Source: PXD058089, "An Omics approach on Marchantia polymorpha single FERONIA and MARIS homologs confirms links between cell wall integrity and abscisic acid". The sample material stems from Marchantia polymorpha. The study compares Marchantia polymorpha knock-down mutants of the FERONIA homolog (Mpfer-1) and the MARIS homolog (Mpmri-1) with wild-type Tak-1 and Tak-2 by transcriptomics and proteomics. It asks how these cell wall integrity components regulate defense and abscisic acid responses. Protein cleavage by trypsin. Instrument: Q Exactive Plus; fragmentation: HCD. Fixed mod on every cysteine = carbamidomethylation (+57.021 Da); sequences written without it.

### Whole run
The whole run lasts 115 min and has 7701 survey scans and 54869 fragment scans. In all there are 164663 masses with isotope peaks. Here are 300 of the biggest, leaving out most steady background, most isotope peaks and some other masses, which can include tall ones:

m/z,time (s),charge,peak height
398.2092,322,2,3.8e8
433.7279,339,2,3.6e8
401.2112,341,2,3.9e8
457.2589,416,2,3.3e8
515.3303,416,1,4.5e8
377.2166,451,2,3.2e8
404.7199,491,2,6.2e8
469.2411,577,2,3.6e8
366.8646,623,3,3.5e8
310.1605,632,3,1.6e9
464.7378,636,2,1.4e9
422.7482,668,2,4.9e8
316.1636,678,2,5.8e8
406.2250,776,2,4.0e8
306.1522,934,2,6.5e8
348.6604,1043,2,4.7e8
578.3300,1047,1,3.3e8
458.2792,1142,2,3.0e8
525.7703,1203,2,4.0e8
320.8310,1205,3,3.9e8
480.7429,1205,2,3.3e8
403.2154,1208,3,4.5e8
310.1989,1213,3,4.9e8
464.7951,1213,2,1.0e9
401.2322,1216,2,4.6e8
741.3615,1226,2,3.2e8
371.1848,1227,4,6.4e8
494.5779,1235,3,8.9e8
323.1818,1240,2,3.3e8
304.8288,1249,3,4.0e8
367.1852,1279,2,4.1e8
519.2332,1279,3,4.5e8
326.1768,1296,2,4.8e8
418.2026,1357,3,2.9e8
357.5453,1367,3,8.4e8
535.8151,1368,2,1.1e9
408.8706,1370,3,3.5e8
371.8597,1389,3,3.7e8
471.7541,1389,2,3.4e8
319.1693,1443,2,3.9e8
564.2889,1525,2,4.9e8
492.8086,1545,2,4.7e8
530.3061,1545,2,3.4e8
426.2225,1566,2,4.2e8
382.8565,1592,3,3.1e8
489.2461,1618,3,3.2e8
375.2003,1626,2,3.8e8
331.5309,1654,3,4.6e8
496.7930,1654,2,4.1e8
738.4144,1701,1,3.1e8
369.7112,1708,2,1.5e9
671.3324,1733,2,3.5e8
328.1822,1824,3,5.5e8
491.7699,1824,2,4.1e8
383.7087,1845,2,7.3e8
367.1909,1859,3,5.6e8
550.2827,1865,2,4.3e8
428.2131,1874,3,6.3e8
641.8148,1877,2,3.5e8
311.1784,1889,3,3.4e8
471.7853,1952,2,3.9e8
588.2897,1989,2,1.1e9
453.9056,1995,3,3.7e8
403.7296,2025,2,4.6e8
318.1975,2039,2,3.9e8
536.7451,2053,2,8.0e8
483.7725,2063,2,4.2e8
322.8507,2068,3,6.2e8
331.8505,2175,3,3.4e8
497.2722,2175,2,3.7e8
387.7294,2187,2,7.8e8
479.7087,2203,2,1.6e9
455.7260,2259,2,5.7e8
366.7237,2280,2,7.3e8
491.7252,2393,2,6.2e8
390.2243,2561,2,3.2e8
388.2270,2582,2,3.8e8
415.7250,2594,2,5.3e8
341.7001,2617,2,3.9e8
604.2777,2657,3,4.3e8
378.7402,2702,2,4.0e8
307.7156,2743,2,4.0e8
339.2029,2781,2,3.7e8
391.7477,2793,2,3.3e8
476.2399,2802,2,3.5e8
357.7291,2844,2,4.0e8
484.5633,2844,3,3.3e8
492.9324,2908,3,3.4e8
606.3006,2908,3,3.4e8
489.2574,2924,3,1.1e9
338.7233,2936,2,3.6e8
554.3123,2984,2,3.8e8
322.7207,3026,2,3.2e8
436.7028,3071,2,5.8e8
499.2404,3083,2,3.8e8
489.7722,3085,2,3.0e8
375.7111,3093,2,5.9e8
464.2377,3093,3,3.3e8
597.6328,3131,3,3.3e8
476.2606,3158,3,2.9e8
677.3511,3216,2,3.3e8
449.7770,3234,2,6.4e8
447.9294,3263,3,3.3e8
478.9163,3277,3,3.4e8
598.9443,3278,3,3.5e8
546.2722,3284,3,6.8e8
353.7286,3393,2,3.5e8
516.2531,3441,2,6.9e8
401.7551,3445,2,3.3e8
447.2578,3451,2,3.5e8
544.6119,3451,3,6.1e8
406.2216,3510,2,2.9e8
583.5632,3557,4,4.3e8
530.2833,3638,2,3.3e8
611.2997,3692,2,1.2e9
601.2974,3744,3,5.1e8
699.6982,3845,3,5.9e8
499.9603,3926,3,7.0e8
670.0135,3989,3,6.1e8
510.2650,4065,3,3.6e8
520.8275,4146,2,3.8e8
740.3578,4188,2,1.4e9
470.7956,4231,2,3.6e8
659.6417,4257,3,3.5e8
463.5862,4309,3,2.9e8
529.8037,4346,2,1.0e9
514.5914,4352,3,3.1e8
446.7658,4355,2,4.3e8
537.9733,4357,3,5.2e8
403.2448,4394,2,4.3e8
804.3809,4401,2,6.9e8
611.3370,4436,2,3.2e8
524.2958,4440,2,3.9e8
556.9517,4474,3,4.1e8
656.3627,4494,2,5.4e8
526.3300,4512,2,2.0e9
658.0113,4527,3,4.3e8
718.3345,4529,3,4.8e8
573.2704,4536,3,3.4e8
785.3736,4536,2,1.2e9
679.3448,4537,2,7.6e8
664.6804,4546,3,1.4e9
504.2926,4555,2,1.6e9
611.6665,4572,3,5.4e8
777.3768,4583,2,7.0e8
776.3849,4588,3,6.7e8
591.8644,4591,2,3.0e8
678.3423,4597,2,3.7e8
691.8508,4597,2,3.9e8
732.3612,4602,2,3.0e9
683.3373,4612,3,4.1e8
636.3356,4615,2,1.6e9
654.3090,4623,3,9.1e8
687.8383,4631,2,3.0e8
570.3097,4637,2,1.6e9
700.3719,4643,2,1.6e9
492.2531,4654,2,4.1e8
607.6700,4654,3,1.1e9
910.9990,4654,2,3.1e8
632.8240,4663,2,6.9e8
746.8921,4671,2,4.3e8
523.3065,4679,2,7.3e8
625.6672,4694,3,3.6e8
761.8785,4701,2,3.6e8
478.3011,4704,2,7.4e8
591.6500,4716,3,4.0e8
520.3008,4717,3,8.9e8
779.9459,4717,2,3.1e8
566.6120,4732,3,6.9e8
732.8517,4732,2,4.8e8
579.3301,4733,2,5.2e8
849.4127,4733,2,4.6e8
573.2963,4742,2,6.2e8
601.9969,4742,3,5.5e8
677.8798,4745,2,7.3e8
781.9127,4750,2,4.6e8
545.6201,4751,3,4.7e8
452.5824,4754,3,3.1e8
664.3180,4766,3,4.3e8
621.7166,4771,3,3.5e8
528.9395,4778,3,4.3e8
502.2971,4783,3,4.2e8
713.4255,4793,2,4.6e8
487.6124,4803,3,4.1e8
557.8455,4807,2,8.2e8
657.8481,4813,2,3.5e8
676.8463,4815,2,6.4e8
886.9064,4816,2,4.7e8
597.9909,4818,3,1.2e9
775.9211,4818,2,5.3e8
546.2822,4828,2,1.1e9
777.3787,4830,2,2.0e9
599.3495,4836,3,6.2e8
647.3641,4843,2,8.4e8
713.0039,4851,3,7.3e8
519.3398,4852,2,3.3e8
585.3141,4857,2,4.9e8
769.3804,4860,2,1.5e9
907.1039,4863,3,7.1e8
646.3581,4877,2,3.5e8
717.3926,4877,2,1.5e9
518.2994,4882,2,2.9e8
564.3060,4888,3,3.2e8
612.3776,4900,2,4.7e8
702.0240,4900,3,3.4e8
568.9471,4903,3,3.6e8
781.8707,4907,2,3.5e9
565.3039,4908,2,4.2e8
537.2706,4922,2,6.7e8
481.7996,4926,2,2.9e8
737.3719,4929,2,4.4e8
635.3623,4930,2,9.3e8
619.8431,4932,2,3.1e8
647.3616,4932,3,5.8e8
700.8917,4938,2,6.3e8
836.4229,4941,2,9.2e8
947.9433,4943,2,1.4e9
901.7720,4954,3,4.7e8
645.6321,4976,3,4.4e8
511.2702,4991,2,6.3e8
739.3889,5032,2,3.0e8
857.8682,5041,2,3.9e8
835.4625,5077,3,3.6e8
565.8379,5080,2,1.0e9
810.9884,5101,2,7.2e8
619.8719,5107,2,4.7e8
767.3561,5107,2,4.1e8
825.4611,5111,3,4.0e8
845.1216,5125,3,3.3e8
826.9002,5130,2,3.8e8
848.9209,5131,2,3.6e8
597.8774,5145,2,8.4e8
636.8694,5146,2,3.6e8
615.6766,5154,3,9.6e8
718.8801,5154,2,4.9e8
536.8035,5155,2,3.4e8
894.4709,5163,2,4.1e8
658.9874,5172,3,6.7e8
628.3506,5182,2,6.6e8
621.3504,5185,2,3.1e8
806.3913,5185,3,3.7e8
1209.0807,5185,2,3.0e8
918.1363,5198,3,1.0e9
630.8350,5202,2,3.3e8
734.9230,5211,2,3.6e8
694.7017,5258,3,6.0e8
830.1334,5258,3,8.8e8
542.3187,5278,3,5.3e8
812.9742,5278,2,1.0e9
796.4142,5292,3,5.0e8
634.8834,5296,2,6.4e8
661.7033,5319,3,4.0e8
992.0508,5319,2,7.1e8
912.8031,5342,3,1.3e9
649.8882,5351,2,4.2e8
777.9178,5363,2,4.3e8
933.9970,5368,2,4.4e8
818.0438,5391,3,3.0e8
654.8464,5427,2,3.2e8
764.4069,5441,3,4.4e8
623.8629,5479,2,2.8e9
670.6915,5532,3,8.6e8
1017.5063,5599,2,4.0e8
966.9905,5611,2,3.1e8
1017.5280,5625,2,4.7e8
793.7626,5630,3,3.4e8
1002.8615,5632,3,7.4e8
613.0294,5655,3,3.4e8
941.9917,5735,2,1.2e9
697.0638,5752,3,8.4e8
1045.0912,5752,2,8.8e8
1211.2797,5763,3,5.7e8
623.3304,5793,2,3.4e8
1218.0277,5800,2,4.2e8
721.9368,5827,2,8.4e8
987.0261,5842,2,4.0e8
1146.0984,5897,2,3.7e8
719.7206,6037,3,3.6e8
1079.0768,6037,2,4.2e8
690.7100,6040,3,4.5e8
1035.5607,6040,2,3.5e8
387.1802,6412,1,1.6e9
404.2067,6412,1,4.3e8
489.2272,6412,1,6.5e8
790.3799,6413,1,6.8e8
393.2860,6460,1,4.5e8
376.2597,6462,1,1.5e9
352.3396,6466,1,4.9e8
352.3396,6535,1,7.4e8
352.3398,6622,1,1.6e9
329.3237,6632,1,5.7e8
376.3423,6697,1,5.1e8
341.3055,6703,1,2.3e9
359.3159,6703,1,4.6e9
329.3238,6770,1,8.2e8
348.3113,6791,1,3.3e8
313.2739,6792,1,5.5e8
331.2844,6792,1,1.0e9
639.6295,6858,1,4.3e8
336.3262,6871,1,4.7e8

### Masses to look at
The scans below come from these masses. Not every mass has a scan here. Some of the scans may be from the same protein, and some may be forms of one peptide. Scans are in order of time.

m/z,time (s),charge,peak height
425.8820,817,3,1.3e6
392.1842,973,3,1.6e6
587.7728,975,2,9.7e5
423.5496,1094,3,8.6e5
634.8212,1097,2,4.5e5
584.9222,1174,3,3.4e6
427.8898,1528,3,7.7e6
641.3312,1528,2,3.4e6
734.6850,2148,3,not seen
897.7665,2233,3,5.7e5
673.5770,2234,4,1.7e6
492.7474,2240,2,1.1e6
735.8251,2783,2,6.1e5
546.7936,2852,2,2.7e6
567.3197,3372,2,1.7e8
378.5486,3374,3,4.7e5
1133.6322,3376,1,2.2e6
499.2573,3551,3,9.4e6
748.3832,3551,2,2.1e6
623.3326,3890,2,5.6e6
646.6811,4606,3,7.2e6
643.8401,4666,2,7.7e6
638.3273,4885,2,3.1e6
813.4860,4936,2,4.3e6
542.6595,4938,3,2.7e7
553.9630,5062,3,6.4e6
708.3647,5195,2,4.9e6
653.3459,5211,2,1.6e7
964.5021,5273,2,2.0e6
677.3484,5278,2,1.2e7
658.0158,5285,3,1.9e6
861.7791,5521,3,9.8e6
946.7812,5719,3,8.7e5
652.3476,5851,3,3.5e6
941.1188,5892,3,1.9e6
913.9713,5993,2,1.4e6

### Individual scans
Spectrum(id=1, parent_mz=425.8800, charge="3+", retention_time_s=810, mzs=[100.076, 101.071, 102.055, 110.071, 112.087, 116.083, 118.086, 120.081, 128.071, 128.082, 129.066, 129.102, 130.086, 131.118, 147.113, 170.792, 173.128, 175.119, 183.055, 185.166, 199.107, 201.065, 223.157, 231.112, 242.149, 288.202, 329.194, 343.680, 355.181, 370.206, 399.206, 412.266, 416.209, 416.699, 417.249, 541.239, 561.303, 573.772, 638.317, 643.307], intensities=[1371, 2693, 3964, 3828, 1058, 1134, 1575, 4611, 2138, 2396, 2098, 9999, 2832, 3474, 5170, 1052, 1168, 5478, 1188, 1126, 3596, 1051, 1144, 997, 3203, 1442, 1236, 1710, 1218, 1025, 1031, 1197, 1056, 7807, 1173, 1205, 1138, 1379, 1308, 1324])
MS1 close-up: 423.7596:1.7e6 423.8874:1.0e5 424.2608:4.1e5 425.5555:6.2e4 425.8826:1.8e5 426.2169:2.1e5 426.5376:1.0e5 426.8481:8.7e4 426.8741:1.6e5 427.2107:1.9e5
Sequence: unidentified

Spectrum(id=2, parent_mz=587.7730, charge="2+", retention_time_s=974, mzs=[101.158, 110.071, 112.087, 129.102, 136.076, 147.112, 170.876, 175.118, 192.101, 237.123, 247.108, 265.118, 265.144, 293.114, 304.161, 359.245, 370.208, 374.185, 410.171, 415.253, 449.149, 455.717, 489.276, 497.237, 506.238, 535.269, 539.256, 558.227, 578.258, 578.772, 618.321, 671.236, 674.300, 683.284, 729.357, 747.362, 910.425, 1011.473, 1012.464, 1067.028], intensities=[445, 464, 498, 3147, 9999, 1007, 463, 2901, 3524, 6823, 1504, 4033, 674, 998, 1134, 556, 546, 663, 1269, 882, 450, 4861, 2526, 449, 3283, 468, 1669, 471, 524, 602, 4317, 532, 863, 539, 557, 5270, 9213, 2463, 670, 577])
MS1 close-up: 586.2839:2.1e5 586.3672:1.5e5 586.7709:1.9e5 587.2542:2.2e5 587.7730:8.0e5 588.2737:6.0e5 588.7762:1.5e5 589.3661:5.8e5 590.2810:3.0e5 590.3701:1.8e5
Sequence: YTYEEGKER, probability 0.99
Fragment assignments:
  175.118 y1
  304.161 y2
  489.276 y4
  618.321 y5
  747.362 y6
  374.185 y6++
  910.425 y7
  455.717 y7++
  1011.473 y8
  506.238 y8++
  265.118 b2
  729.357 y6-H2O
  497.237 y8-H2O++
  247.108 b2-H2O
  410.171 b3-H2O
  237.123 a2
  578.772 p-H2O++
  293.114 internal-YE
  112.087 imm R-NH3
  136.076 imm Y

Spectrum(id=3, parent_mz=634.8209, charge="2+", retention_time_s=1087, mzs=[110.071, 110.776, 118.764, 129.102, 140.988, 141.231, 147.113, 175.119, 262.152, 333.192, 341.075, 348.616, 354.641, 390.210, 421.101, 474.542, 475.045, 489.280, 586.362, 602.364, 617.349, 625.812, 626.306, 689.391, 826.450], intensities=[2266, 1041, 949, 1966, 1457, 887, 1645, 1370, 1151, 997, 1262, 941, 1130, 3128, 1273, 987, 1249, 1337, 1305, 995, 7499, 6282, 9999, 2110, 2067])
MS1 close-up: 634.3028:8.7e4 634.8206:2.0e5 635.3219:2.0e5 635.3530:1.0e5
Sequence: QNAEHSLVQSR, probability 0.99
Fragment assignments:
  175.119 y1
  262.152 y2
  390.210 y3
  489.280 y4
  602.364 y5
  689.391 y6
  826.450 y7
  625.812 p-H2O++
  626.306 p-NH3++
  110.071 imm H

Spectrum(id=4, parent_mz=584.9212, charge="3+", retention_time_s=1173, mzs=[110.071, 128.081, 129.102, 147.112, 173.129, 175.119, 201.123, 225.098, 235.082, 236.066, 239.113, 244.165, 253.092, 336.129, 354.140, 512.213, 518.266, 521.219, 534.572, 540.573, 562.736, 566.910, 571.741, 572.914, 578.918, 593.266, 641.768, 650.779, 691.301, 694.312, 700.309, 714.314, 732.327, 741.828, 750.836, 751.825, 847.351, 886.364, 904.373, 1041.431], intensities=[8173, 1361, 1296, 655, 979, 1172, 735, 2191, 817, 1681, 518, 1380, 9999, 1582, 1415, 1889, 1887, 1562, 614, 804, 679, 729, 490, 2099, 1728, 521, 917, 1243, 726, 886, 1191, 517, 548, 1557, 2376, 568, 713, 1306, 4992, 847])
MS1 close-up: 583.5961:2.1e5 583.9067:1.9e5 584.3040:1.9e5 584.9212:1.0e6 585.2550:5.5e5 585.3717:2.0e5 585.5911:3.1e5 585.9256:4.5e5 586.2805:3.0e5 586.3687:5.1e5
Sequence: no peptide assigned

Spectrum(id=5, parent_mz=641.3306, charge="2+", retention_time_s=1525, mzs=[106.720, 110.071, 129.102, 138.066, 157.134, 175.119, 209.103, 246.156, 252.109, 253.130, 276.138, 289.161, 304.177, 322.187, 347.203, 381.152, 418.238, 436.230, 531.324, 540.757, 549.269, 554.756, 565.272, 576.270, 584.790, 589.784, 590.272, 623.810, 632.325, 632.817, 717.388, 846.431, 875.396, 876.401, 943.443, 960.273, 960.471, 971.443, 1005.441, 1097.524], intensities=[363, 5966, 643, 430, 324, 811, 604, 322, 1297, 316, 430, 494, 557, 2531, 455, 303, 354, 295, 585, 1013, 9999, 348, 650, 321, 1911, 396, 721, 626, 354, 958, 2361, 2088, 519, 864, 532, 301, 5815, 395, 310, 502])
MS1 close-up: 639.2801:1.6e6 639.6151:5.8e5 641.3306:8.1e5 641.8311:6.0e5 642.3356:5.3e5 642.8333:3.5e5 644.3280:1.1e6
Sequence: LAHNEGELATAR, probability 0.99
Fragment assignments:
  175.119 y1
  246.156 y2
  347.203 y3
  418.238 y4
  531.324 y5
  717.388 y7
  846.431 y8
  960.471 y9
  1097.524 y10
  549.269 y10++
  584.790 y11++
  322.187 b3
  436.230 b4
  565.272 b5
  943.443 y9-NH3
  540.757 y10-NH3++
  576.270 y11-NH3++
  304.177 b3-H2O
  157.134 a2
  632.325 p-H2O++
  632.817 p-NH3++
  209.103 internal-AH
  252.109 internal-HN
  381.152 internal-HNE
  110.071 imm H

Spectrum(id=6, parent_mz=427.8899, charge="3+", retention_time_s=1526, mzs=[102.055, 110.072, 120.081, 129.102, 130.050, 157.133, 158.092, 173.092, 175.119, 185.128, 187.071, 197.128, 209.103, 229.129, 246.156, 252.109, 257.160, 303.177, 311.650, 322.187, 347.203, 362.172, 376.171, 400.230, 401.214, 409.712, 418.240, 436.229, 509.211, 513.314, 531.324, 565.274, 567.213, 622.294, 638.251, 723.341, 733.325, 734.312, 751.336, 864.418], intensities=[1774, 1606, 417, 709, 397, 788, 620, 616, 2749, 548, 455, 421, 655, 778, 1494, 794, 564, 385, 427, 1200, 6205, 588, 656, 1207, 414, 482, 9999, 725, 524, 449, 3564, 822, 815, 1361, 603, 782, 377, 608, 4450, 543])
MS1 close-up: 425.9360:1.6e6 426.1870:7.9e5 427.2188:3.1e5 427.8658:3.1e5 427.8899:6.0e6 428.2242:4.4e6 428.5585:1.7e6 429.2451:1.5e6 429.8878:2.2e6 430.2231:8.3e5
Same neutral mass as scan 5, in a different charge state and at about the same time. Recurring here: scan 5's b3, b4, b5, y1, y2, y3, y4 and y5.
Sequence: LAHNEGELATAR, probability 0.99
Fragment assignments:
  175.119 y1
  246.156 y2
  347.203 y3
  418.240 y4
  531.324 y5
  185.128 b2
  322.187 b3
  436.229 b4
  565.274 b5
  622.294 b6
  311.650 b6++
  751.336 b7
  376.171 b7++
  864.418 b8
  158.092 y1-NH3
  229.129 y2-NH3
  400.230 y4-H2O
  401.214 y4-NH3
  513.314 y5-H2O
  257.160 y5-H2O++
  733.325 b7-H2O
  734.312 b7-NH3
  157.133 a2
  723.341 a7
  173.092 internal-AT
  187.071 internal-EG
  209.103 internal-AH
  252.109 internal-HN
  102.055 imm E
  110.072 imm H

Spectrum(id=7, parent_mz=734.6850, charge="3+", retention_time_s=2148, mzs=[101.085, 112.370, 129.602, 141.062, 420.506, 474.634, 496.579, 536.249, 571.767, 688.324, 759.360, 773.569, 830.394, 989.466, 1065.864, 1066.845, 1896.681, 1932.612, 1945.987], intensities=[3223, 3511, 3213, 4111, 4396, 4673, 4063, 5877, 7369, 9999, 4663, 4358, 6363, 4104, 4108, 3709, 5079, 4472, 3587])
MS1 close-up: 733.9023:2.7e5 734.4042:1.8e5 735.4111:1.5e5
Sequence: GHIHDGQSPAAAASAAAPEAESR isolated at M+1, probability 0.60
Fragment assignments:
  688.324 y6
  759.360 y7
  830.394 y8
  536.249 b11++
  571.767 b12++

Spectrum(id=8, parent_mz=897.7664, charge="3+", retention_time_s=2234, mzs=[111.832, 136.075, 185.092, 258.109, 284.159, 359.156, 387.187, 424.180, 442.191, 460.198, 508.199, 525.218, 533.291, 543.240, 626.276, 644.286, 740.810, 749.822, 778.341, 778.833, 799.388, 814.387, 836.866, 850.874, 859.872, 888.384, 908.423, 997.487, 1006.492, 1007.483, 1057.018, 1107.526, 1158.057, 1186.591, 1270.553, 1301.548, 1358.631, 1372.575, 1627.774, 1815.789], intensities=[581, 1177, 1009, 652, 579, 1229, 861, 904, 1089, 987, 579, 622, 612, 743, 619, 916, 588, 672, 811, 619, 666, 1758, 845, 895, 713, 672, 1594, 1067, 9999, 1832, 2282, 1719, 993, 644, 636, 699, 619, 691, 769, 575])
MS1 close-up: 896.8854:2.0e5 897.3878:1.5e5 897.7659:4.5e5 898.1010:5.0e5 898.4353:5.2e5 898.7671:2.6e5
Sequence: SSTTTTTPVSTPATGDHLHHETVGEK, probability 0.90
Fragment assignments:
  533.291 y5
  799.388 y7
  1186.591 y10
  1358.631 y12
  1627.774 y15
  814.387 y15++
  908.423 y17++
  1006.492 y19++
  1057.018 y20++
  1107.526 y21++
  1158.057 y22++
  997.487 y19-H2O++
  258.109 b3-H2O
  359.156 b4-H2O
  460.198 b5-H2O
  284.159 internal-PVS
  387.187 internal-ETVG
  442.191 internal-PATGD

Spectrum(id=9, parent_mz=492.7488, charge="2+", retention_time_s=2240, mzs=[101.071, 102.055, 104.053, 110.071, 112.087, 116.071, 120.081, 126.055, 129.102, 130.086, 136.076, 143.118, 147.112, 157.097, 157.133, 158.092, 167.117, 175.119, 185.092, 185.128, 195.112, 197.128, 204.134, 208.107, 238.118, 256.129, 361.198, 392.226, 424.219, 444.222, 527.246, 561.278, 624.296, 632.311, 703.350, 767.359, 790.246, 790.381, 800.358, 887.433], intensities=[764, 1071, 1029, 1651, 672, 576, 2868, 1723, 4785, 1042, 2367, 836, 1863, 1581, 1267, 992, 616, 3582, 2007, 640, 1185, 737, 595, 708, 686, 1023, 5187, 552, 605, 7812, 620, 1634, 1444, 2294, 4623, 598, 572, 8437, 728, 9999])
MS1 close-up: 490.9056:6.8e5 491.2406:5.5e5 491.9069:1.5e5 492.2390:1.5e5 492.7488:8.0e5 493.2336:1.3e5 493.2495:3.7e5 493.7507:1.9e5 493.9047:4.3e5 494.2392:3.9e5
Sequence: PPSAAAEWR, probability 0.99
Fragment assignments:
  175.119 y1
  361.198 y2
  561.278 y4
  632.311 y5
  703.350 y6
  790.381 y7
  887.433 y8
  444.222 y8++
  195.112 b2
  424.219 b5
  624.296 b7
  158.092 y1-NH3
  167.117 a2
  157.097 internal-PS-CO
  185.092 internal-PS
  238.118 internal-PSA-H2O
  256.129 internal-PSA
  527.246 internal-PSAAAE
  102.055 imm E
  112.087 imm R-NH3

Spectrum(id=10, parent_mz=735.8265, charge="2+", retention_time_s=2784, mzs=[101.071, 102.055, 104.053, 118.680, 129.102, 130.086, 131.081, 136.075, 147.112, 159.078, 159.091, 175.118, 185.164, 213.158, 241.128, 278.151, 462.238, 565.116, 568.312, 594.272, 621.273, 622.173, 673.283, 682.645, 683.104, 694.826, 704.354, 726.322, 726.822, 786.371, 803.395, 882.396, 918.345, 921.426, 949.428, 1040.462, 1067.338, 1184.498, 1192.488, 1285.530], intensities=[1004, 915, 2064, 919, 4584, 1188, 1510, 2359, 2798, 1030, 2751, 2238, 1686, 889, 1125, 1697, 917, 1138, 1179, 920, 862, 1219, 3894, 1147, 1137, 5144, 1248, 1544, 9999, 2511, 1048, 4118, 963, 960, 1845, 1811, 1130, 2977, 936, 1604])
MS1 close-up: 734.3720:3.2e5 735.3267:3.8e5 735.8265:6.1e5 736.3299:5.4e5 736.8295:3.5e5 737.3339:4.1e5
Sequence: no confident match

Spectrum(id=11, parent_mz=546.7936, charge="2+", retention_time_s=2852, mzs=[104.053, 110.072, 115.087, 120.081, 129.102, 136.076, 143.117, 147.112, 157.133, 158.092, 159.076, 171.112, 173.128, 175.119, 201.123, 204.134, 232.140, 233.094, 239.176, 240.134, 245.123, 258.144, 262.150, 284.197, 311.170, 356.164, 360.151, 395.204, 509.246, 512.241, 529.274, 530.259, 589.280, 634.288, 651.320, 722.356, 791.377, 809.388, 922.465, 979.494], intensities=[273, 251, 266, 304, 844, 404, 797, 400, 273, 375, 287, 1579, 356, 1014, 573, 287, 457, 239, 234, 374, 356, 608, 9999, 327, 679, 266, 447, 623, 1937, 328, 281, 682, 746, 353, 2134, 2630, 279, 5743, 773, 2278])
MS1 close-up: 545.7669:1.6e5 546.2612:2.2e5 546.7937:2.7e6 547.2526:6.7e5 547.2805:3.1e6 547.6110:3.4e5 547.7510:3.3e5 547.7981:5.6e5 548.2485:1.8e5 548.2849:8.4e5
Sequence: LGSAGYLAQGR, probability 0.80
Fragment assignments:
  175.119 y1
  232.140 y2
  922.465 y9
  979.494 y10
  171.112 b2
  258.144 b3
  158.092 y1-NH3
  240.134 b3-H2O
  311.170 b4-H2O
  143.117 a2
  136.076 imm Y

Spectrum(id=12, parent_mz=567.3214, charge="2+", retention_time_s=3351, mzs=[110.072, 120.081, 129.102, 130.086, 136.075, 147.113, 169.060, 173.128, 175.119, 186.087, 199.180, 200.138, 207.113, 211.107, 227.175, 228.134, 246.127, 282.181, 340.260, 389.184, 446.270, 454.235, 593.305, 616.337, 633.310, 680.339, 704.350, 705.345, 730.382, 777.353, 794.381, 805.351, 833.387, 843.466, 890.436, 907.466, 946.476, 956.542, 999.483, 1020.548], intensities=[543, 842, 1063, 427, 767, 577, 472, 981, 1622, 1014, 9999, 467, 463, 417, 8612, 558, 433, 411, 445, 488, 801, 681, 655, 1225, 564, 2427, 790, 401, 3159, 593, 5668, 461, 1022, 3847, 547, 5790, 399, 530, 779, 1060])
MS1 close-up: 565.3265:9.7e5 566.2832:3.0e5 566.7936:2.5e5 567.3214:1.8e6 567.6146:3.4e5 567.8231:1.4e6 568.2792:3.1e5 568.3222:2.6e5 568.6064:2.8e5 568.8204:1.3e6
Sequence: ILINSM(ox)SALR, probability 0.99
Fragment assignments:
  175.119 y1
  446.270 y4
  593.305 y5
  680.339 y6
  794.381 y7
  907.466 y8
  454.235 y8++
  1020.548 y9
  227.175 b2
  340.260 b3
  616.337 y6-CH4SO
  730.382 y7-CH4SO
  777.353 y7-NH3
  389.184 y7-NH3++
  843.466 y8-CH4SO
  890.436 y8-NH3
  199.180 a2
  200.138 internal-IN-CO
  228.134 internal-IN

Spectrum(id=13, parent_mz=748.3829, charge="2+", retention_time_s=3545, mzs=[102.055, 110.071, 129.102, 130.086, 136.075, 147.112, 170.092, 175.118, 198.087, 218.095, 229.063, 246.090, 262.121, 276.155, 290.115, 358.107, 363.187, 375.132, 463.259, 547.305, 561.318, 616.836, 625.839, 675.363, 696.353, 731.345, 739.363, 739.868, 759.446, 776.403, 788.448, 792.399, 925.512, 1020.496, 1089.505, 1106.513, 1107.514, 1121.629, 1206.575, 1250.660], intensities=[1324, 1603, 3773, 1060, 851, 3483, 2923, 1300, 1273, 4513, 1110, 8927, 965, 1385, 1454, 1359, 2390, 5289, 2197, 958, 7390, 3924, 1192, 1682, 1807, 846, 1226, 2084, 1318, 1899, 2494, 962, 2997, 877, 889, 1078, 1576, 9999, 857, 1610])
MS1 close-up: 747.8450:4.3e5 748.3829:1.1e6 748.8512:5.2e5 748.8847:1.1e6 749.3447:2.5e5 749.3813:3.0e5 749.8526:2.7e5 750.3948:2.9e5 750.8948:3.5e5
Sequence: NMEPVHLQALSEK, probability 0.99
Fragment assignments:
  147.112 y1
  276.155 y2
  363.187 y3
  547.305 y5
  675.363 y6
  788.448 y7
  925.512 y8
  463.259 y8++
  1121.629 y10
  561.318 y10++
  1250.660 y11
  625.839 y11++
  246.090 b2
  375.132 b3
  1020.496 b9
  129.102 y1-H2O
  130.086 y1-NH3
  616.836 y11-H2O++
  229.063 b2-NH3
  358.107 b3-NH3
  218.095 a2
  739.868 p-NH3++
  102.055 imm E
  110.071 imm H

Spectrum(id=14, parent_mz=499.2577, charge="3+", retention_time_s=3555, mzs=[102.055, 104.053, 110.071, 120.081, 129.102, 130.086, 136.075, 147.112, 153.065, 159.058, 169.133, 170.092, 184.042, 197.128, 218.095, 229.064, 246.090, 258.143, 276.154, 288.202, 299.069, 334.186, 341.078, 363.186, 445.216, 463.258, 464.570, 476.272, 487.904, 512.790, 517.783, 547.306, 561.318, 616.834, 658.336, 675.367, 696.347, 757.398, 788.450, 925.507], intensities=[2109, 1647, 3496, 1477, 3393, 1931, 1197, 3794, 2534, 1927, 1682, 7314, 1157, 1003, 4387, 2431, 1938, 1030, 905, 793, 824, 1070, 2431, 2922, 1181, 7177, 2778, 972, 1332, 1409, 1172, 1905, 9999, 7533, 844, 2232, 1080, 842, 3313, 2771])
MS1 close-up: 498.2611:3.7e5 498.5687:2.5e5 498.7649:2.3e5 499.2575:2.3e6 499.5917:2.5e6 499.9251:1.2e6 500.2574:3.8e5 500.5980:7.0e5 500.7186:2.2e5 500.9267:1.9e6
The same neutral mass as scan 13, at another charge and at about the same time. Shared peaks include scan 13's y2, y3, y5, y6, y7, y8, y8++ and y10++.
Sequence: NMEPVHLQALSEK, probability 0.99
Fragment assignments:
  147.112 y1
  276.154 y2
  363.186 y3
  476.272 y4
  547.306 y5
  675.367 y6
  788.450 y7
  925.507 y8
  463.258 y8++
  512.790 y9++
  561.318 y10++
  246.090 b2
  129.102 y1-H2O
  130.086 y1-NH3
  258.143 y2-H2O
  658.336 y6-NH3
  616.834 y11-H2O++
  229.064 b2-NH3
  218.095 a2
  169.133 internal-PV-CO
  197.128 internal-PV
  334.186 internal-PVH
  102.055 imm E
  104.053 imm M
  110.071 imm H

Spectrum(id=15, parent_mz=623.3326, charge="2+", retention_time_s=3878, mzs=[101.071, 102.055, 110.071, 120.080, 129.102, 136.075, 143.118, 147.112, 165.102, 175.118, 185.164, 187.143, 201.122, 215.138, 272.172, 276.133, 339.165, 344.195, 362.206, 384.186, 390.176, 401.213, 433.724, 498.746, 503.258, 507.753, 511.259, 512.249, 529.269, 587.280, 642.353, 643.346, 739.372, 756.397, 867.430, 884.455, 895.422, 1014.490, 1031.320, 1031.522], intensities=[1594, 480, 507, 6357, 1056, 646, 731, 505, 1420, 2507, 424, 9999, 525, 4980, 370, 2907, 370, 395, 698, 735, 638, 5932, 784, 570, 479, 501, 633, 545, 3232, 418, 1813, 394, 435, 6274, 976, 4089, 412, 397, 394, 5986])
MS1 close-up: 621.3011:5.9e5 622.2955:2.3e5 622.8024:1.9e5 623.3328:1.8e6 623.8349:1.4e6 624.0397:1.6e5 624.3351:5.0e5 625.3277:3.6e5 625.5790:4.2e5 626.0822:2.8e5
Sequence: TLFQNIQPER, probability 0.99
Fragment assignments:
  175.118 y1
  401.213 y3
  529.269 y4
  642.353 y5
  756.397 y6
  884.455 y7
  1031.522 y8
  215.138 b2
  362.206 b3
  384.186 y3-NH3
  511.259 y4-H2O
  512.249 y4-NH3
  739.372 y6-NH3
  867.430 y7-NH3
  433.724 y7-H2O++
  1014.490 y8-NH3
  507.753 y8-NH3++
  344.195 b3-H2O
  587.280 b5-NH3
  187.143 a2
  276.133 internal-FQ
  390.176 internal-FQN
  503.258 internal-LFQN
  101.071 imm Q
  102.055 imm E
  120.080 imm F

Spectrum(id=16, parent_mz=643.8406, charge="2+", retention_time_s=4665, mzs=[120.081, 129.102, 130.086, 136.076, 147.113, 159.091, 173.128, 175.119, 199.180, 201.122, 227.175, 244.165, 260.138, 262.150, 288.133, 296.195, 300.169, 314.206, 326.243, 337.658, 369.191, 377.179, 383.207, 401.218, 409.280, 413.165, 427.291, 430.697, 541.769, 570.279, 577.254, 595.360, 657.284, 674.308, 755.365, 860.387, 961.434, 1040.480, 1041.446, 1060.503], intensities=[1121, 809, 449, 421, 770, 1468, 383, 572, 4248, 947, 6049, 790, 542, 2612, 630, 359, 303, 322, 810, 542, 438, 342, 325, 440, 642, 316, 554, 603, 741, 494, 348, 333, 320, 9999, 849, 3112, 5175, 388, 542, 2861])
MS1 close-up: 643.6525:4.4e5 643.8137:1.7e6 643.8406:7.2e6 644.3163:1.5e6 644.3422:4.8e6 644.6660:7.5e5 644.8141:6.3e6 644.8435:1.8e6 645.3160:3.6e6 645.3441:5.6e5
Sequence: LLVTWPAEDSR, probability 0.99
Fragment assignments:
  175.119 y1
  262.150 y2
  377.179 y3
  577.254 y5
  674.308 y6
  337.658 y6++
  860.387 y7
  430.697 y7++
  961.434 y8
  1060.503 y9
  227.175 b2
  326.243 b3
  427.291 b4
  657.284 y6-NH3
  409.280 b4-H2O
  595.360 b5-H2O
  199.180 a2
  173.128 internal-VT-CO
  201.122 internal-VT
  260.138 internal-TW-CO
  288.133 internal-TW
  296.195 internal-LVT-H2O
  314.206 internal-LVT
  413.165 internal-PAED
  159.091 imm W

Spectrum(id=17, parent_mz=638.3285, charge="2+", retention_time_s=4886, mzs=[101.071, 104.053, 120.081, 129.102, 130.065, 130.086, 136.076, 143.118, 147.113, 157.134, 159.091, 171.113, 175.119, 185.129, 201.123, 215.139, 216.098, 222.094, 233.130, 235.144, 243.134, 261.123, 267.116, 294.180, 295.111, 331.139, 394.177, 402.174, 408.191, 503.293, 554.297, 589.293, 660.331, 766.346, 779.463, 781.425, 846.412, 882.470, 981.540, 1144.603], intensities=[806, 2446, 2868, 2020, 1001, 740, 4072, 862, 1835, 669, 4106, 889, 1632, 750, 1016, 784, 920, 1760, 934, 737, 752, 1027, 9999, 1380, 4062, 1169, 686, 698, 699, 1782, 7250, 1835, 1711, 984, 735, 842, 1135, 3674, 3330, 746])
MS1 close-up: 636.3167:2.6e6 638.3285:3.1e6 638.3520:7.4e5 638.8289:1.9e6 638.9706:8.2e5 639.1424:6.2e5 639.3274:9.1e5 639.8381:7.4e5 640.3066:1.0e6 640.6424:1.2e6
Sequence: MYVTNIPYFK, probability 0.99
Fragment assignments:
  147.113 y1
  294.180 y2
  554.297 y4
  781.425 y6
  882.470 y7
  981.540 y8
  1144.603 y9
  295.111 b2
  394.177 b3
  129.102 y1-H2O
  130.086 y1-NH3
  267.116 a2
  201.123 internal-VT
  216.098 internal-TN
  233.130 internal-PY-CO
  261.123 internal-PY
  408.191 internal-PYF
  104.053 imm M
  120.081 imm F
  136.076 imm Y

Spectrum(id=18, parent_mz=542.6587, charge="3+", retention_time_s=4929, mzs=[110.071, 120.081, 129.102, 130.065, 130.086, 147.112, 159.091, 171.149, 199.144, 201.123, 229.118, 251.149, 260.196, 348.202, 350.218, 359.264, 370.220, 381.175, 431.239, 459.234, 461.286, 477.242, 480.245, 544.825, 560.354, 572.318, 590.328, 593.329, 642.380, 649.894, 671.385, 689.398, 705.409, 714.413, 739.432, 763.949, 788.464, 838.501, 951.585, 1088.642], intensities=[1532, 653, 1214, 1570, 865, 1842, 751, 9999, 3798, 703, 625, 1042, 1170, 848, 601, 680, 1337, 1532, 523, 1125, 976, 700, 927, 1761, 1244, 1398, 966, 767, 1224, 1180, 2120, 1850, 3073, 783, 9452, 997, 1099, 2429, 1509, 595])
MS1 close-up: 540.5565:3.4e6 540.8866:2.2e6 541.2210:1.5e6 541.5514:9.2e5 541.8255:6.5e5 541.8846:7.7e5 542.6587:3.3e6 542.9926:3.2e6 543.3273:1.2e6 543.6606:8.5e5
Sequence: VVEPLHLVPPADVLK, probability 0.99
Fragment assignments:
  147.112 y1
  260.196 y2
  359.264 y3
  642.380 y6
  739.432 y7
  370.220 y7++
  838.501 y8
  951.585 y9
  1088.642 y10
  544.825 y10++
  649.894 y12++
  714.413 y13++
  763.949 y14++
  199.144 b2
  788.464 b7
  129.102 y1-H2O
  130.086 y1-NH3
  705.409 y13-H2O++
  171.149 a2
  201.123 internal-VE-CO
  229.118 internal-VE
  251.149 internal-LH
  348.202 internal-PLH
  350.218 internal-HLV
  381.175 internal-PPAD
  461.286 internal-PLHL
  477.242 internal-EPLH
  480.245 internal-PPADV
  560.354 internal-PLHLV
  593.329 internal-PPADVL
  110.071 imm H

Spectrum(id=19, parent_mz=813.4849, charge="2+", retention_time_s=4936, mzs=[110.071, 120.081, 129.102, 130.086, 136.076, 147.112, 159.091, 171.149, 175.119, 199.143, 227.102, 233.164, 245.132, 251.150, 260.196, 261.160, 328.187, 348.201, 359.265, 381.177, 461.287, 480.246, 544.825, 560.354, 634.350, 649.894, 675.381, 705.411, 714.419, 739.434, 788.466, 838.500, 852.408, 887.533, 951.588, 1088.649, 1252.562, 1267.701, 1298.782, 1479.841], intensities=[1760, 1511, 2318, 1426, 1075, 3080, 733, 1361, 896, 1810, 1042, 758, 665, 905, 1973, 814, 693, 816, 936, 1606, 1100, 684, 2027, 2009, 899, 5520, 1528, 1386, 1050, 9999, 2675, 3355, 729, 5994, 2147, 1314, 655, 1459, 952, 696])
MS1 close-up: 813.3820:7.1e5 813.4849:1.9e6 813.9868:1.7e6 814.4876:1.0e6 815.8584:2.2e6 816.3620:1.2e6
Same neutral mass as scan 18, in a different charge state and at about the same time. Shared peaks include scan 18's y3, y7, y8, y9, y10, y10++, y12++ and y13++.
Sequence: VVEPLHLVPPADVLK, probability 0.99
Fragment assignments:
  147.112 y1
  260.196 y2
  359.265 y3
  739.434 y7
  838.500 y8
  951.588 y9
  1088.649 y10
  544.825 y10++
  1298.782 y12
  649.894 y12++
  714.419 y13++
  199.143 b2
  328.187 b3
  675.381 b6
  788.466 b7
  887.533 b8
  1267.701 b12
  634.350 b12++
  1479.841 b14
  129.102 y1-H2O
  130.086 y1-NH3
  705.411 y13-H2O++
  171.149 a2
  227.102 internal-EP
  251.150 internal-LH
  348.201 internal-PLH
  381.177 internal-PPAD
  461.287 internal-PLHL
  480.246 internal-PPADV
  560.354 internal-PLHLV
  110.071 imm H

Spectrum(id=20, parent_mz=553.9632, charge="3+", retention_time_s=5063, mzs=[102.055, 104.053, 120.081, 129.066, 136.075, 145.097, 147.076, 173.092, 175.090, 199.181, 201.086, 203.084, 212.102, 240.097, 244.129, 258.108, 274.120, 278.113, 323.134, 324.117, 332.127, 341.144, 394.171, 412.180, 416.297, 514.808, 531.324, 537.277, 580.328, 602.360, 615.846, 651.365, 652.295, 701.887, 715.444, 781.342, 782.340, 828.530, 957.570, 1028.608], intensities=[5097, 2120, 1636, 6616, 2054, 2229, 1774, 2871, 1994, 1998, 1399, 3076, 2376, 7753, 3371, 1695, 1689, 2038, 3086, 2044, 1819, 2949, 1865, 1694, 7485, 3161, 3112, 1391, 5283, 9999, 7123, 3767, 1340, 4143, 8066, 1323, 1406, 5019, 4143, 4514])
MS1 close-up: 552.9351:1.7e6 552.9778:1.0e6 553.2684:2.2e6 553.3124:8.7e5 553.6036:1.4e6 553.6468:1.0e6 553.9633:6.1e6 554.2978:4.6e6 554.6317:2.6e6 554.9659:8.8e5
Sequence: EQTAAMAELIADLRK, probability 0.99
Fragment assignments:
  416.297 y3
  531.324 y4
  602.360 y5
  715.444 y6
  828.530 y7
  957.570 y8
  1028.608 y9
  514.808 y9++
  580.328 y10++
  615.846 y11++
  651.365 y12++
  701.887 y13++
  258.108 b2
  240.097 b2-H2O
  341.144 b3-H2O
  412.180 b4-H2O
  102.055 a1
  145.097 internal-TA-CO
  173.092 internal-TA
  175.090 internal-AM-CO
  201.086 internal-AE
  203.084 internal-AM
  244.129 internal-TAA
  274.120 internal-AAM
  332.127 internal-MAE
  104.053 imm M

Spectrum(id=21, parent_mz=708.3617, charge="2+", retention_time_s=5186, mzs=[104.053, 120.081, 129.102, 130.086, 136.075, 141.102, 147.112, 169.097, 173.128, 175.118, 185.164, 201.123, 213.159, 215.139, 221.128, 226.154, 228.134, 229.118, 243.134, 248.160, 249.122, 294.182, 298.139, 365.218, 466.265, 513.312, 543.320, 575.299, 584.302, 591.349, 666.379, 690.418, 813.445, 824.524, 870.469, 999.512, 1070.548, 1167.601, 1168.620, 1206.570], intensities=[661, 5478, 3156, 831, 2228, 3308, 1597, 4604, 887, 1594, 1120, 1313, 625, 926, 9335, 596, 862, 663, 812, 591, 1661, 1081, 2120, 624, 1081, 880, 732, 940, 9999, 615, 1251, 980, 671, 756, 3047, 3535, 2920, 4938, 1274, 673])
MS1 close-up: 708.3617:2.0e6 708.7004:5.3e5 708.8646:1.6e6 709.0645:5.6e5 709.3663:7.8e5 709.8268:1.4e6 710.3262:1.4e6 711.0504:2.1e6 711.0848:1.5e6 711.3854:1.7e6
Sequence: TFPAEGFSLTAFK, probability 0.99
Fragment assignments:
  147.112 y1
  294.182 y2
  365.218 y3
  466.265 y4
  666.379 y6
  813.445 y7
  870.469 y8
  999.512 y9
  1070.548 y10
  1167.601 y11
  584.302 y11++
  249.122 b2
  129.102 y1-H2O
  130.086 y1-NH3
  575.299 y11-H2O++
  221.128 a2
  141.102 internal-PA-CO
  169.097 internal-PA
  173.128 internal-SL-CO
  201.123 internal-SL
  215.139 internal-LT
  298.139 internal-PAE
  120.081 imm F

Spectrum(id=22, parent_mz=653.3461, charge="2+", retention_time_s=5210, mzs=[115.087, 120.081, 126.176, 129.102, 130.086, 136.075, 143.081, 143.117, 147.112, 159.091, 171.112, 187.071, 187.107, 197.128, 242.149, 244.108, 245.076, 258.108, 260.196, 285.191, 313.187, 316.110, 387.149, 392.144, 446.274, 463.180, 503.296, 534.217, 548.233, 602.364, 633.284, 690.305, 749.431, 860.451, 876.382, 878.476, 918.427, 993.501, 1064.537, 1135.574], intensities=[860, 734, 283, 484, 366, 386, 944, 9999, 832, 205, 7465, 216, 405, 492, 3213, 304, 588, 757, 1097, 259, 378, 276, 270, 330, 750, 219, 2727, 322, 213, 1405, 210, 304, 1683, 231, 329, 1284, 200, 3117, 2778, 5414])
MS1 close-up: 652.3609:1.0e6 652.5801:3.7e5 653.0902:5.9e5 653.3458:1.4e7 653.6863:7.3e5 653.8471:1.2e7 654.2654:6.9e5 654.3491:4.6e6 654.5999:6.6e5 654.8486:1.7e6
Sequence: AVAADEFVGWLK, probability 0.99
Fragment assignments:
  147.112 y1
  260.196 y2
  446.274 y3
  503.296 y4
  602.364 y5
  749.431 y6
  878.476 y7
  993.501 y8
  1064.537 y9
  1135.574 y10
  171.112 b2
  242.149 b3
  313.187 b4
  129.102 y1-H2O
  130.086 y1-NH3
  143.117 a2
  285.191 a4
  115.087 internal-AA-CO
  143.081 internal-AA
  187.071 internal-AD
  244.108 internal-GW
  245.076 internal-DE
  258.108 internal-AAD
  316.110 internal-ADE
  387.149 internal-AADE
  392.144 internal-DEF
  463.180 internal-ADEF
  120.081 imm F
  159.091 imm W

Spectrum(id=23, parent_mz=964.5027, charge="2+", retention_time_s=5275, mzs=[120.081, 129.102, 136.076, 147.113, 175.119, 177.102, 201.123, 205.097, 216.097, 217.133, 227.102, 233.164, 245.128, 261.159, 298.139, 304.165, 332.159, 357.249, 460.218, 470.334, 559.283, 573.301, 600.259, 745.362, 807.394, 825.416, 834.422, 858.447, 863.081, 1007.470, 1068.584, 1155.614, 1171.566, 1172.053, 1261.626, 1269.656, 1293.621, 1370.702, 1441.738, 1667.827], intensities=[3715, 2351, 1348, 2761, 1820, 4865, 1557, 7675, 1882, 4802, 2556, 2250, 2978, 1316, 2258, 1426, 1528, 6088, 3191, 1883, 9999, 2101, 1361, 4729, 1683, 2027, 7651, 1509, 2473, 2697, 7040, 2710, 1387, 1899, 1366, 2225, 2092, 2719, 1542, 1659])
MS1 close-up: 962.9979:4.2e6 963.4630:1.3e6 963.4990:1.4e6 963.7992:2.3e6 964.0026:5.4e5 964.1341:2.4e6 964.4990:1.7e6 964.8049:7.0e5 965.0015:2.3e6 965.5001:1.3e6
Sequence: LFPEATNSPLLWPSAER, probability 0.99
Fragment assignments:
  175.119 y1
  304.165 y2
  559.283 y5
  745.362 y6
  858.447 y7
  1068.584 y9
  1155.614 y10
  1269.656 y11
  1370.702 y12
  1441.738 y13
  1667.827 y15
  834.422 y15++
  261.159 b2
  825.416 y15-H2O++
  233.164 a2
  216.097 internal-TN
  217.133 internal-FP-CO
  227.102 internal-PE
  245.128 internal-FP
  298.139 internal-PEA
  600.259 internal-PEATNS
  120.081 imm F

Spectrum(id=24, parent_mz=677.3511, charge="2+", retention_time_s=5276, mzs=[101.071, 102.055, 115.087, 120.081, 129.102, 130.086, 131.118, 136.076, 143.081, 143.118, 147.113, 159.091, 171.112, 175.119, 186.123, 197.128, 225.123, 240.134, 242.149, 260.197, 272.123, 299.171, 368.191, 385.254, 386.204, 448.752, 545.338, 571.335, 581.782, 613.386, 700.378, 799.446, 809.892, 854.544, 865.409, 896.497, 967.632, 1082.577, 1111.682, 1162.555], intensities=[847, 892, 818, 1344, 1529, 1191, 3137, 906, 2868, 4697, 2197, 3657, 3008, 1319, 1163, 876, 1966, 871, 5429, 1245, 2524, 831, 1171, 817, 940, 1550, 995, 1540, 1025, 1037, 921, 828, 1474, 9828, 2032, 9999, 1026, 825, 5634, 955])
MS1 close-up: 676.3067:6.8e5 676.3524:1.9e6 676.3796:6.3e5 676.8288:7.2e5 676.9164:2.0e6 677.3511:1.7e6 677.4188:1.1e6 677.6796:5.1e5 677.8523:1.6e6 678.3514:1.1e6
Sequence: AAEWPVEWPLR, probability 0.99
Fragment assignments:
  175.119 y1
  385.254 y3
  571.335 y4
  700.378 y5
  799.446 y6
  896.497 y7
  448.752 y7++
  1082.577 y8
  143.081 b2
  272.123 b3
  115.087 a2
  102.055 imm E
  159.091 imm W
Likely also present: LQGSLPLVSLVAR (2+, m/z 676.92): b2 242.149, b3 299.171, b4 386.204, y5 545.338, y8 854.544, y9 967.632, y11 1111.682

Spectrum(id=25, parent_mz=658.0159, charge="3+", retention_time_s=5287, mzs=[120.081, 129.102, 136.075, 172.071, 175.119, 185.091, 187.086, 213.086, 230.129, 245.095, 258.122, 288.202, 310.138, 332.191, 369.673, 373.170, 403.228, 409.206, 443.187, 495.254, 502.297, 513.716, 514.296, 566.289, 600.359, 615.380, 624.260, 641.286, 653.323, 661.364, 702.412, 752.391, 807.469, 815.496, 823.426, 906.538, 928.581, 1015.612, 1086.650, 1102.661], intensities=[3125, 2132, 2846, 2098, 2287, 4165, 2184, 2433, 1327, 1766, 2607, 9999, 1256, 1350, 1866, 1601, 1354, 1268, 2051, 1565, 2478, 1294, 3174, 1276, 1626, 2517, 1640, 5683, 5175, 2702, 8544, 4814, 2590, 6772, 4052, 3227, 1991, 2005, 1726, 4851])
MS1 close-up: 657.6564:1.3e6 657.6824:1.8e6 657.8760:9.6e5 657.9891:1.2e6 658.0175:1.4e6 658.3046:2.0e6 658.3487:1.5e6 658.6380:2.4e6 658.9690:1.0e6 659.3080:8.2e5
Sequence: KEDPGNPM(ox)ASLLSLVDLR isolated at M+1, probability 0.98
Fragment assignments:
  175.119 y1
  288.202 y2
  403.228 y3
  502.297 y4
  615.380 y5
  702.412 y6
  815.496 y7
  928.581 y8
  1015.612 y9
  1086.650 y10
  373.170 b3
  187.086 b3++
  641.286 b6
  369.673 b7++
  443.187 b8++
  624.260 b6-NH3
  513.716 b10-NH3++
  172.071 internal-GN
  185.091 internal-DP-CO
  213.086 internal-DP
  245.095 internal-PM(ox)

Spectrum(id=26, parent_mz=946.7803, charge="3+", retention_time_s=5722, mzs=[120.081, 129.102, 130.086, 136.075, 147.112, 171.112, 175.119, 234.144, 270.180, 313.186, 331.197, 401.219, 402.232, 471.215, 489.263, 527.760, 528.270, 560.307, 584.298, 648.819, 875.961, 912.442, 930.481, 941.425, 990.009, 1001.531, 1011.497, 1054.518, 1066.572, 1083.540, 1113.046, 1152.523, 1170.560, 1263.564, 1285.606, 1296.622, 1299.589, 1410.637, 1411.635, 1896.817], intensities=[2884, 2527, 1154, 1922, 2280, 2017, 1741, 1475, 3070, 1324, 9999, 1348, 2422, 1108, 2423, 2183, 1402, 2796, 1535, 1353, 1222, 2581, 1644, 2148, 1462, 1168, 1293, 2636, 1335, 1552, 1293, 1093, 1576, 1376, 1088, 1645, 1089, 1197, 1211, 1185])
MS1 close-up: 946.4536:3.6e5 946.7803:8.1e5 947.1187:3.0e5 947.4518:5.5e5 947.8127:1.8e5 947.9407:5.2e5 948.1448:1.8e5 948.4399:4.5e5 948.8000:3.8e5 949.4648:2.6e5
Sequence: GGGLKDPNSDLLEMFDM(ox)AEQIASAPSK isolated at M+1, probability 0.98
Fragment assignments:
  147.112 y1
  234.144 y2
  331.197 y3
  402.232 y4
  489.263 y5
  560.307 y6
  401.219 y8++
  930.481 y9
  1001.531 y10
  1263.564 y12
  1410.637 y13
  528.270 b6
  941.425 b10
  471.215 b10++
  1054.518 b11
  527.760 b11++
  584.298 b12++
  1296.622 b13
  648.819 b13++
  129.102 y1-H2O
  130.086 y1-NH3
  313.186 y3-H2O
  171.112 internal-GL
  120.081 imm F
  1411.635 y13 M+1

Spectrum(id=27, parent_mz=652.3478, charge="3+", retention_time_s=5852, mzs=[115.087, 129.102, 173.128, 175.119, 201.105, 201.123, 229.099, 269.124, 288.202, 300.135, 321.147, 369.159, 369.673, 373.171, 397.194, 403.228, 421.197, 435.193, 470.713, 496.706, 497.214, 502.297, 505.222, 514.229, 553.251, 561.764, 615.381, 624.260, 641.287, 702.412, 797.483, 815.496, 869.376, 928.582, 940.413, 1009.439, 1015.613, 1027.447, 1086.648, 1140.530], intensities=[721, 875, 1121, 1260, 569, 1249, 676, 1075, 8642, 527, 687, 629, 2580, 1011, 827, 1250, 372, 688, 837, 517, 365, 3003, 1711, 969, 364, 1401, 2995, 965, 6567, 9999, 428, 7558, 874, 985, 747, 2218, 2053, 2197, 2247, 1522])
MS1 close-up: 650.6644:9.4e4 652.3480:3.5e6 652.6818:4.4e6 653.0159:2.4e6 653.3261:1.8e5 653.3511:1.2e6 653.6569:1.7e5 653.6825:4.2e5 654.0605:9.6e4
Sequence: KEDPGNPMASLLSLVDLR, probability 0.99
Fragment assignments:
  175.119 y1
  288.202 y2
  403.228 y3
  502.297 y4
  615.381 y5
  702.412 y6
  815.496 y7
  928.582 y8
  1015.613 y9
  1086.648 y10
  373.171 b3
  641.287 b6
  321.147 b6++
  369.673 b7++
  869.376 b8
  435.193 b8++
  940.413 b9
  470.713 b9++
  1027.447 b10
  514.229 b10++
  1140.530 b11
  797.483 y7-H2O
  624.260 b6-NH3
  1009.439 b10-H2O
  505.222 b10-H2O++
  561.764 b11-H2O++
  173.128 internal-SL-CO
  201.105 internal-PM-CO
  201.123 internal-SL
  229.099 internal-PM
  269.124 internal-PGN
  300.135 internal-PMA
  497.214 internal-PGNPM

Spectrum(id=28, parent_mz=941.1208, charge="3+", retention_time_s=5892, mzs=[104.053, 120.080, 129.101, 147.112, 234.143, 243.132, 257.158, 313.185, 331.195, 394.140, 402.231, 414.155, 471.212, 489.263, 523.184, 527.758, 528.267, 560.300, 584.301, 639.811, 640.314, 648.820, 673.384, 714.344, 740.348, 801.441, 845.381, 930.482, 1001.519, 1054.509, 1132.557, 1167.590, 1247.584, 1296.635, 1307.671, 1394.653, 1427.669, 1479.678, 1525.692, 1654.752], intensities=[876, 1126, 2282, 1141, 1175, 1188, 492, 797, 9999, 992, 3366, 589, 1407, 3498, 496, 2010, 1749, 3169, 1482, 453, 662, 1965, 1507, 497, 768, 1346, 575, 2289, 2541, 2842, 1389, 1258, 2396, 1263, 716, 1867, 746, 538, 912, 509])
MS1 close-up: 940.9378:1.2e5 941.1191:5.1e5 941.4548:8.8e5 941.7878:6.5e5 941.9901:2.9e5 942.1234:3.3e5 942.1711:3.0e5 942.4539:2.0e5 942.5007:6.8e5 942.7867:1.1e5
Sequence: GGGLKDPNSDLLEMFDMAEQIASAPSK, probability 0.99
Fragment assignments:
  147.112 y1
  234.143 y2
  331.195 y3
  402.231 y4
  489.263 y5
  560.300 y6
  673.384 y7
  801.441 y8
  930.482 y9
  1001.519 y10
  1132.557 y11
  1247.584 y12
  1394.653 y13
  1525.692 y14
  471.212 b10++
  1054.509 b11
  527.758 b11++
  1167.590 b12
  584.301 b12++
  1296.635 b13
  648.820 b13++
  1427.669 b14
  714.344 b14++
  845.381 b16++
  129.101 y1-H2O
  313.185 y3-H2O
  639.811 b13-H2O++
  243.132 internal-LE
  394.140 internal-MFD
  523.184 internal-EMFD
  104.053 imm M
  120.080 imm F
  640.314 b13-H2O++ M+1

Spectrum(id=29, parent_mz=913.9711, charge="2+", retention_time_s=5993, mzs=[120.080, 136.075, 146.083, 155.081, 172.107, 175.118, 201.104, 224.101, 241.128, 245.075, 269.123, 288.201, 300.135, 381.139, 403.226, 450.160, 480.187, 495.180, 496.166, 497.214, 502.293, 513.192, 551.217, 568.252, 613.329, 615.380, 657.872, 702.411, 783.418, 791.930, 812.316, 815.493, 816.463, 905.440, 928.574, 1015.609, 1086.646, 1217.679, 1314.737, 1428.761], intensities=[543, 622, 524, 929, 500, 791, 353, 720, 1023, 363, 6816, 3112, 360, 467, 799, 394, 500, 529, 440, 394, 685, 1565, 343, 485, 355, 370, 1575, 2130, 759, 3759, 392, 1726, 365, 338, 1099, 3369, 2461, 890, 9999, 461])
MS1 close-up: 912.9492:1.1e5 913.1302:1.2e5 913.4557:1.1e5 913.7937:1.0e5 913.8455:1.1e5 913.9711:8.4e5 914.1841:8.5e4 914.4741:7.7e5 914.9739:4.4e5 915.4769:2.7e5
Against scan 27, this peptide measures about 128.09 Da lighter. Recurring here: that scan's y3, y4, y5, y6, y7, y8, y9 and y10. Moved by the same mass: scan 27's b3 to 245.075 (b2 here), b6 to 513.192 (b5 here), b9 to 812.316 (b8 here).
Sequence: EDPGNPMASLLSLVDLR, probability 0.99
Fragment assignments:
  175.118 y1
  288.201 y2
  403.226 y3
  502.293 y4
  615.380 y5
  702.411 y6
  815.493 y7
  928.574 y8
  1015.609 y9
  1086.646 y10
  1217.679 y11
  1314.737 y12
  657.872 y12++
  1428.761 y13
  791.930 y15++
  245.075 b2
  513.192 b5
  812.316 b8
  783.418 y15-NH3++
  381.139 b4-H2O
  495.180 b5-H2O
  496.166 b5-NH3
  905.440 p-NH3++
  155.081 internal-PG
  269.123 internal-PGN
  300.135 internal-PMA
  497.214 internal-PGNPM
  568.252 internal-PGNPMA

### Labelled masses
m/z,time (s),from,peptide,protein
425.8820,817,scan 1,unassigned,-
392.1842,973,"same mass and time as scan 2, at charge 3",YTYEEGKER,Methyltransferase (A0A176WJV7)
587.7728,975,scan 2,YTYEEGKER,Methyltransferase (A0A176WJV7)
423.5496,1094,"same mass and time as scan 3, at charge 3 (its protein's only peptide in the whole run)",QNAEHSLVQSR,Uncharacterized protein (A0AAF6BGF6) (rests on one peptide)
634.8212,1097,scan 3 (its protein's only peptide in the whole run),QNAEHSLVQSR,Uncharacterized protein (A0AAF6BGF6) (rests on one peptide)
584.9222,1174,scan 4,unassigned,-
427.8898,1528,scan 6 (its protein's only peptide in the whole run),LAHNEGELATAR,(S)-2-hydroxy-acid oxidase (A0AAF6BT81) (rests on one peptide)
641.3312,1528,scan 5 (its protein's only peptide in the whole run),LAHNEGELATAR,(S)-2-hydroxy-acid oxidase (A0AAF6BT81) (rests on one peptide)
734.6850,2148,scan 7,GHIHDGQSPAAAASAAAPEAESR isolated at M+1 (uncertain),"Uncharacterized protein (A0A176WF20), if the peptide is right"
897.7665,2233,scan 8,SSTTTTTPVSTPATGDHLHHETVGEK,Uncharacterized protein (A0A176WF20)
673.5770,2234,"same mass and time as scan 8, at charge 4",SSTTTTTPVSTPATGDHLHHETVGEK,Uncharacterized protein (A0A176WF20)
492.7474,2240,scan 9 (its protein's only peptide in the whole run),PPSAAAEWR,Rho-GAP domain-containing protein (A0A176WHJ5) (rests on one peptide)
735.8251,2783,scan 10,unassigned,-
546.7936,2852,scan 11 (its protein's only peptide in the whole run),LGSAGYLAQGR (uncertain),"Complex 1 LYR protein domain-containing protein (A0A176VM34), if the peptide is right (rests on one peptide)"
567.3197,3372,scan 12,ILINSM(ox)SALR,SET domain-containing protein (A0A176WHQ7)
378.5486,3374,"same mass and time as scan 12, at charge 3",ILINSM(ox)SALR,SET domain-containing protein (A0A176WHQ7)
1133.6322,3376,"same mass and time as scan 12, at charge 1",ILINSM(ox)SALR,SET domain-containing protein (A0A176WHQ7)
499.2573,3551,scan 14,NMEPVHLQALSEK,BTB domain-containing protein (A0A176W107)
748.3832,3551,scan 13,NMEPVHLQALSEK,BTB domain-containing protein (A0A176W107)
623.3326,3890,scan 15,TLFQNIQPER,Uncharacterized protein (A0A176VPL2)
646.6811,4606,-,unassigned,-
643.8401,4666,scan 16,LLVTWPAEDSR,Uncharacterized protein (A0A176VPL2)
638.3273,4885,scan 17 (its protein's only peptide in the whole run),MYVTNIPYFK,Zinc finger ZPR1-type domain-containing protein (A0AAF6AZ30) (rests on one peptide)
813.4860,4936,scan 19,VVEPLHLVPPADVLK,BTB domain-containing protein (A0A176W107)
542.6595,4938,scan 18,VVEPLHLVPPADVLK,BTB domain-containing protein (A0A176W107)
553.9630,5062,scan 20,EQTAAMAELIADLRK,BTB domain-containing protein (A0A176W107)
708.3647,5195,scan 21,TFPAEGFSLTAFK,SET domain-containing protein (A0A176WHQ7)
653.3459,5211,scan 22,AVAADEFVGWLK,SET domain-containing protein (A0A176WHQ7)
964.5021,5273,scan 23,LFPEATNSPLLWPSAER,SET domain-containing protein (A0A176WHQ7)
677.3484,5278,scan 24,AAEWPVEWPLR,Methyltransferase (A0A176WJV7)
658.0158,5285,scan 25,KEDPGNPM(ox)ASLLSLVDLR isolated at M+1,BTB domain-containing protein (A0A176W107)
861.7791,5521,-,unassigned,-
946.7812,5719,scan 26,GGGLKDPNSDLLEMFDM(ox)AEQIASAPSK isolated at M+1,SET domain-containing protein (A0A176WHQ7)
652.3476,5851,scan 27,KEDPGNPMASLLSLVDLR,BTB domain-containing protein (A0A176W107)
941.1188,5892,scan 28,GGGLKDPNSDLLEMFDMAEQIASAPSK,SET domain-containing protein (A0A176WHQ7)
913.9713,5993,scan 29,EDPGNPMASLLSLVDLR,BTB domain-containing protein (A0A176W107)

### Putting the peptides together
- Scans 2 and 24: 2 peptides of Methyltransferase (AXG93_3569s1100, A0A176WJV7). These scans cover residues 579-589 and 761-769 of its 783 residues.
- Scans 12, 21, 22, 23, 26 and 28: 5 peptides of SET domain-containing protein (AXG93_1772s1060, A0A176WHQ7). These scans cover residues 272-283, 371-387, 425-437, 651-660 and 673-699 of its 707 residues.
- Scans 13, 14, 18, 19, 20, 25, 27 and 29: 5 peptides of BTB domain-containing protein (AXG93_903s1160, A0A176W107). These scans cover residues 11-25, 172-184, 268-285 and 295-309 of its 523 residues.
- Scans 15 and 16: 2 peptides of Uncharacterized protein (AXG93_496s1340, A0A176VPL2). These scans cover residues 134-143 and 226-236 of its 269 residues.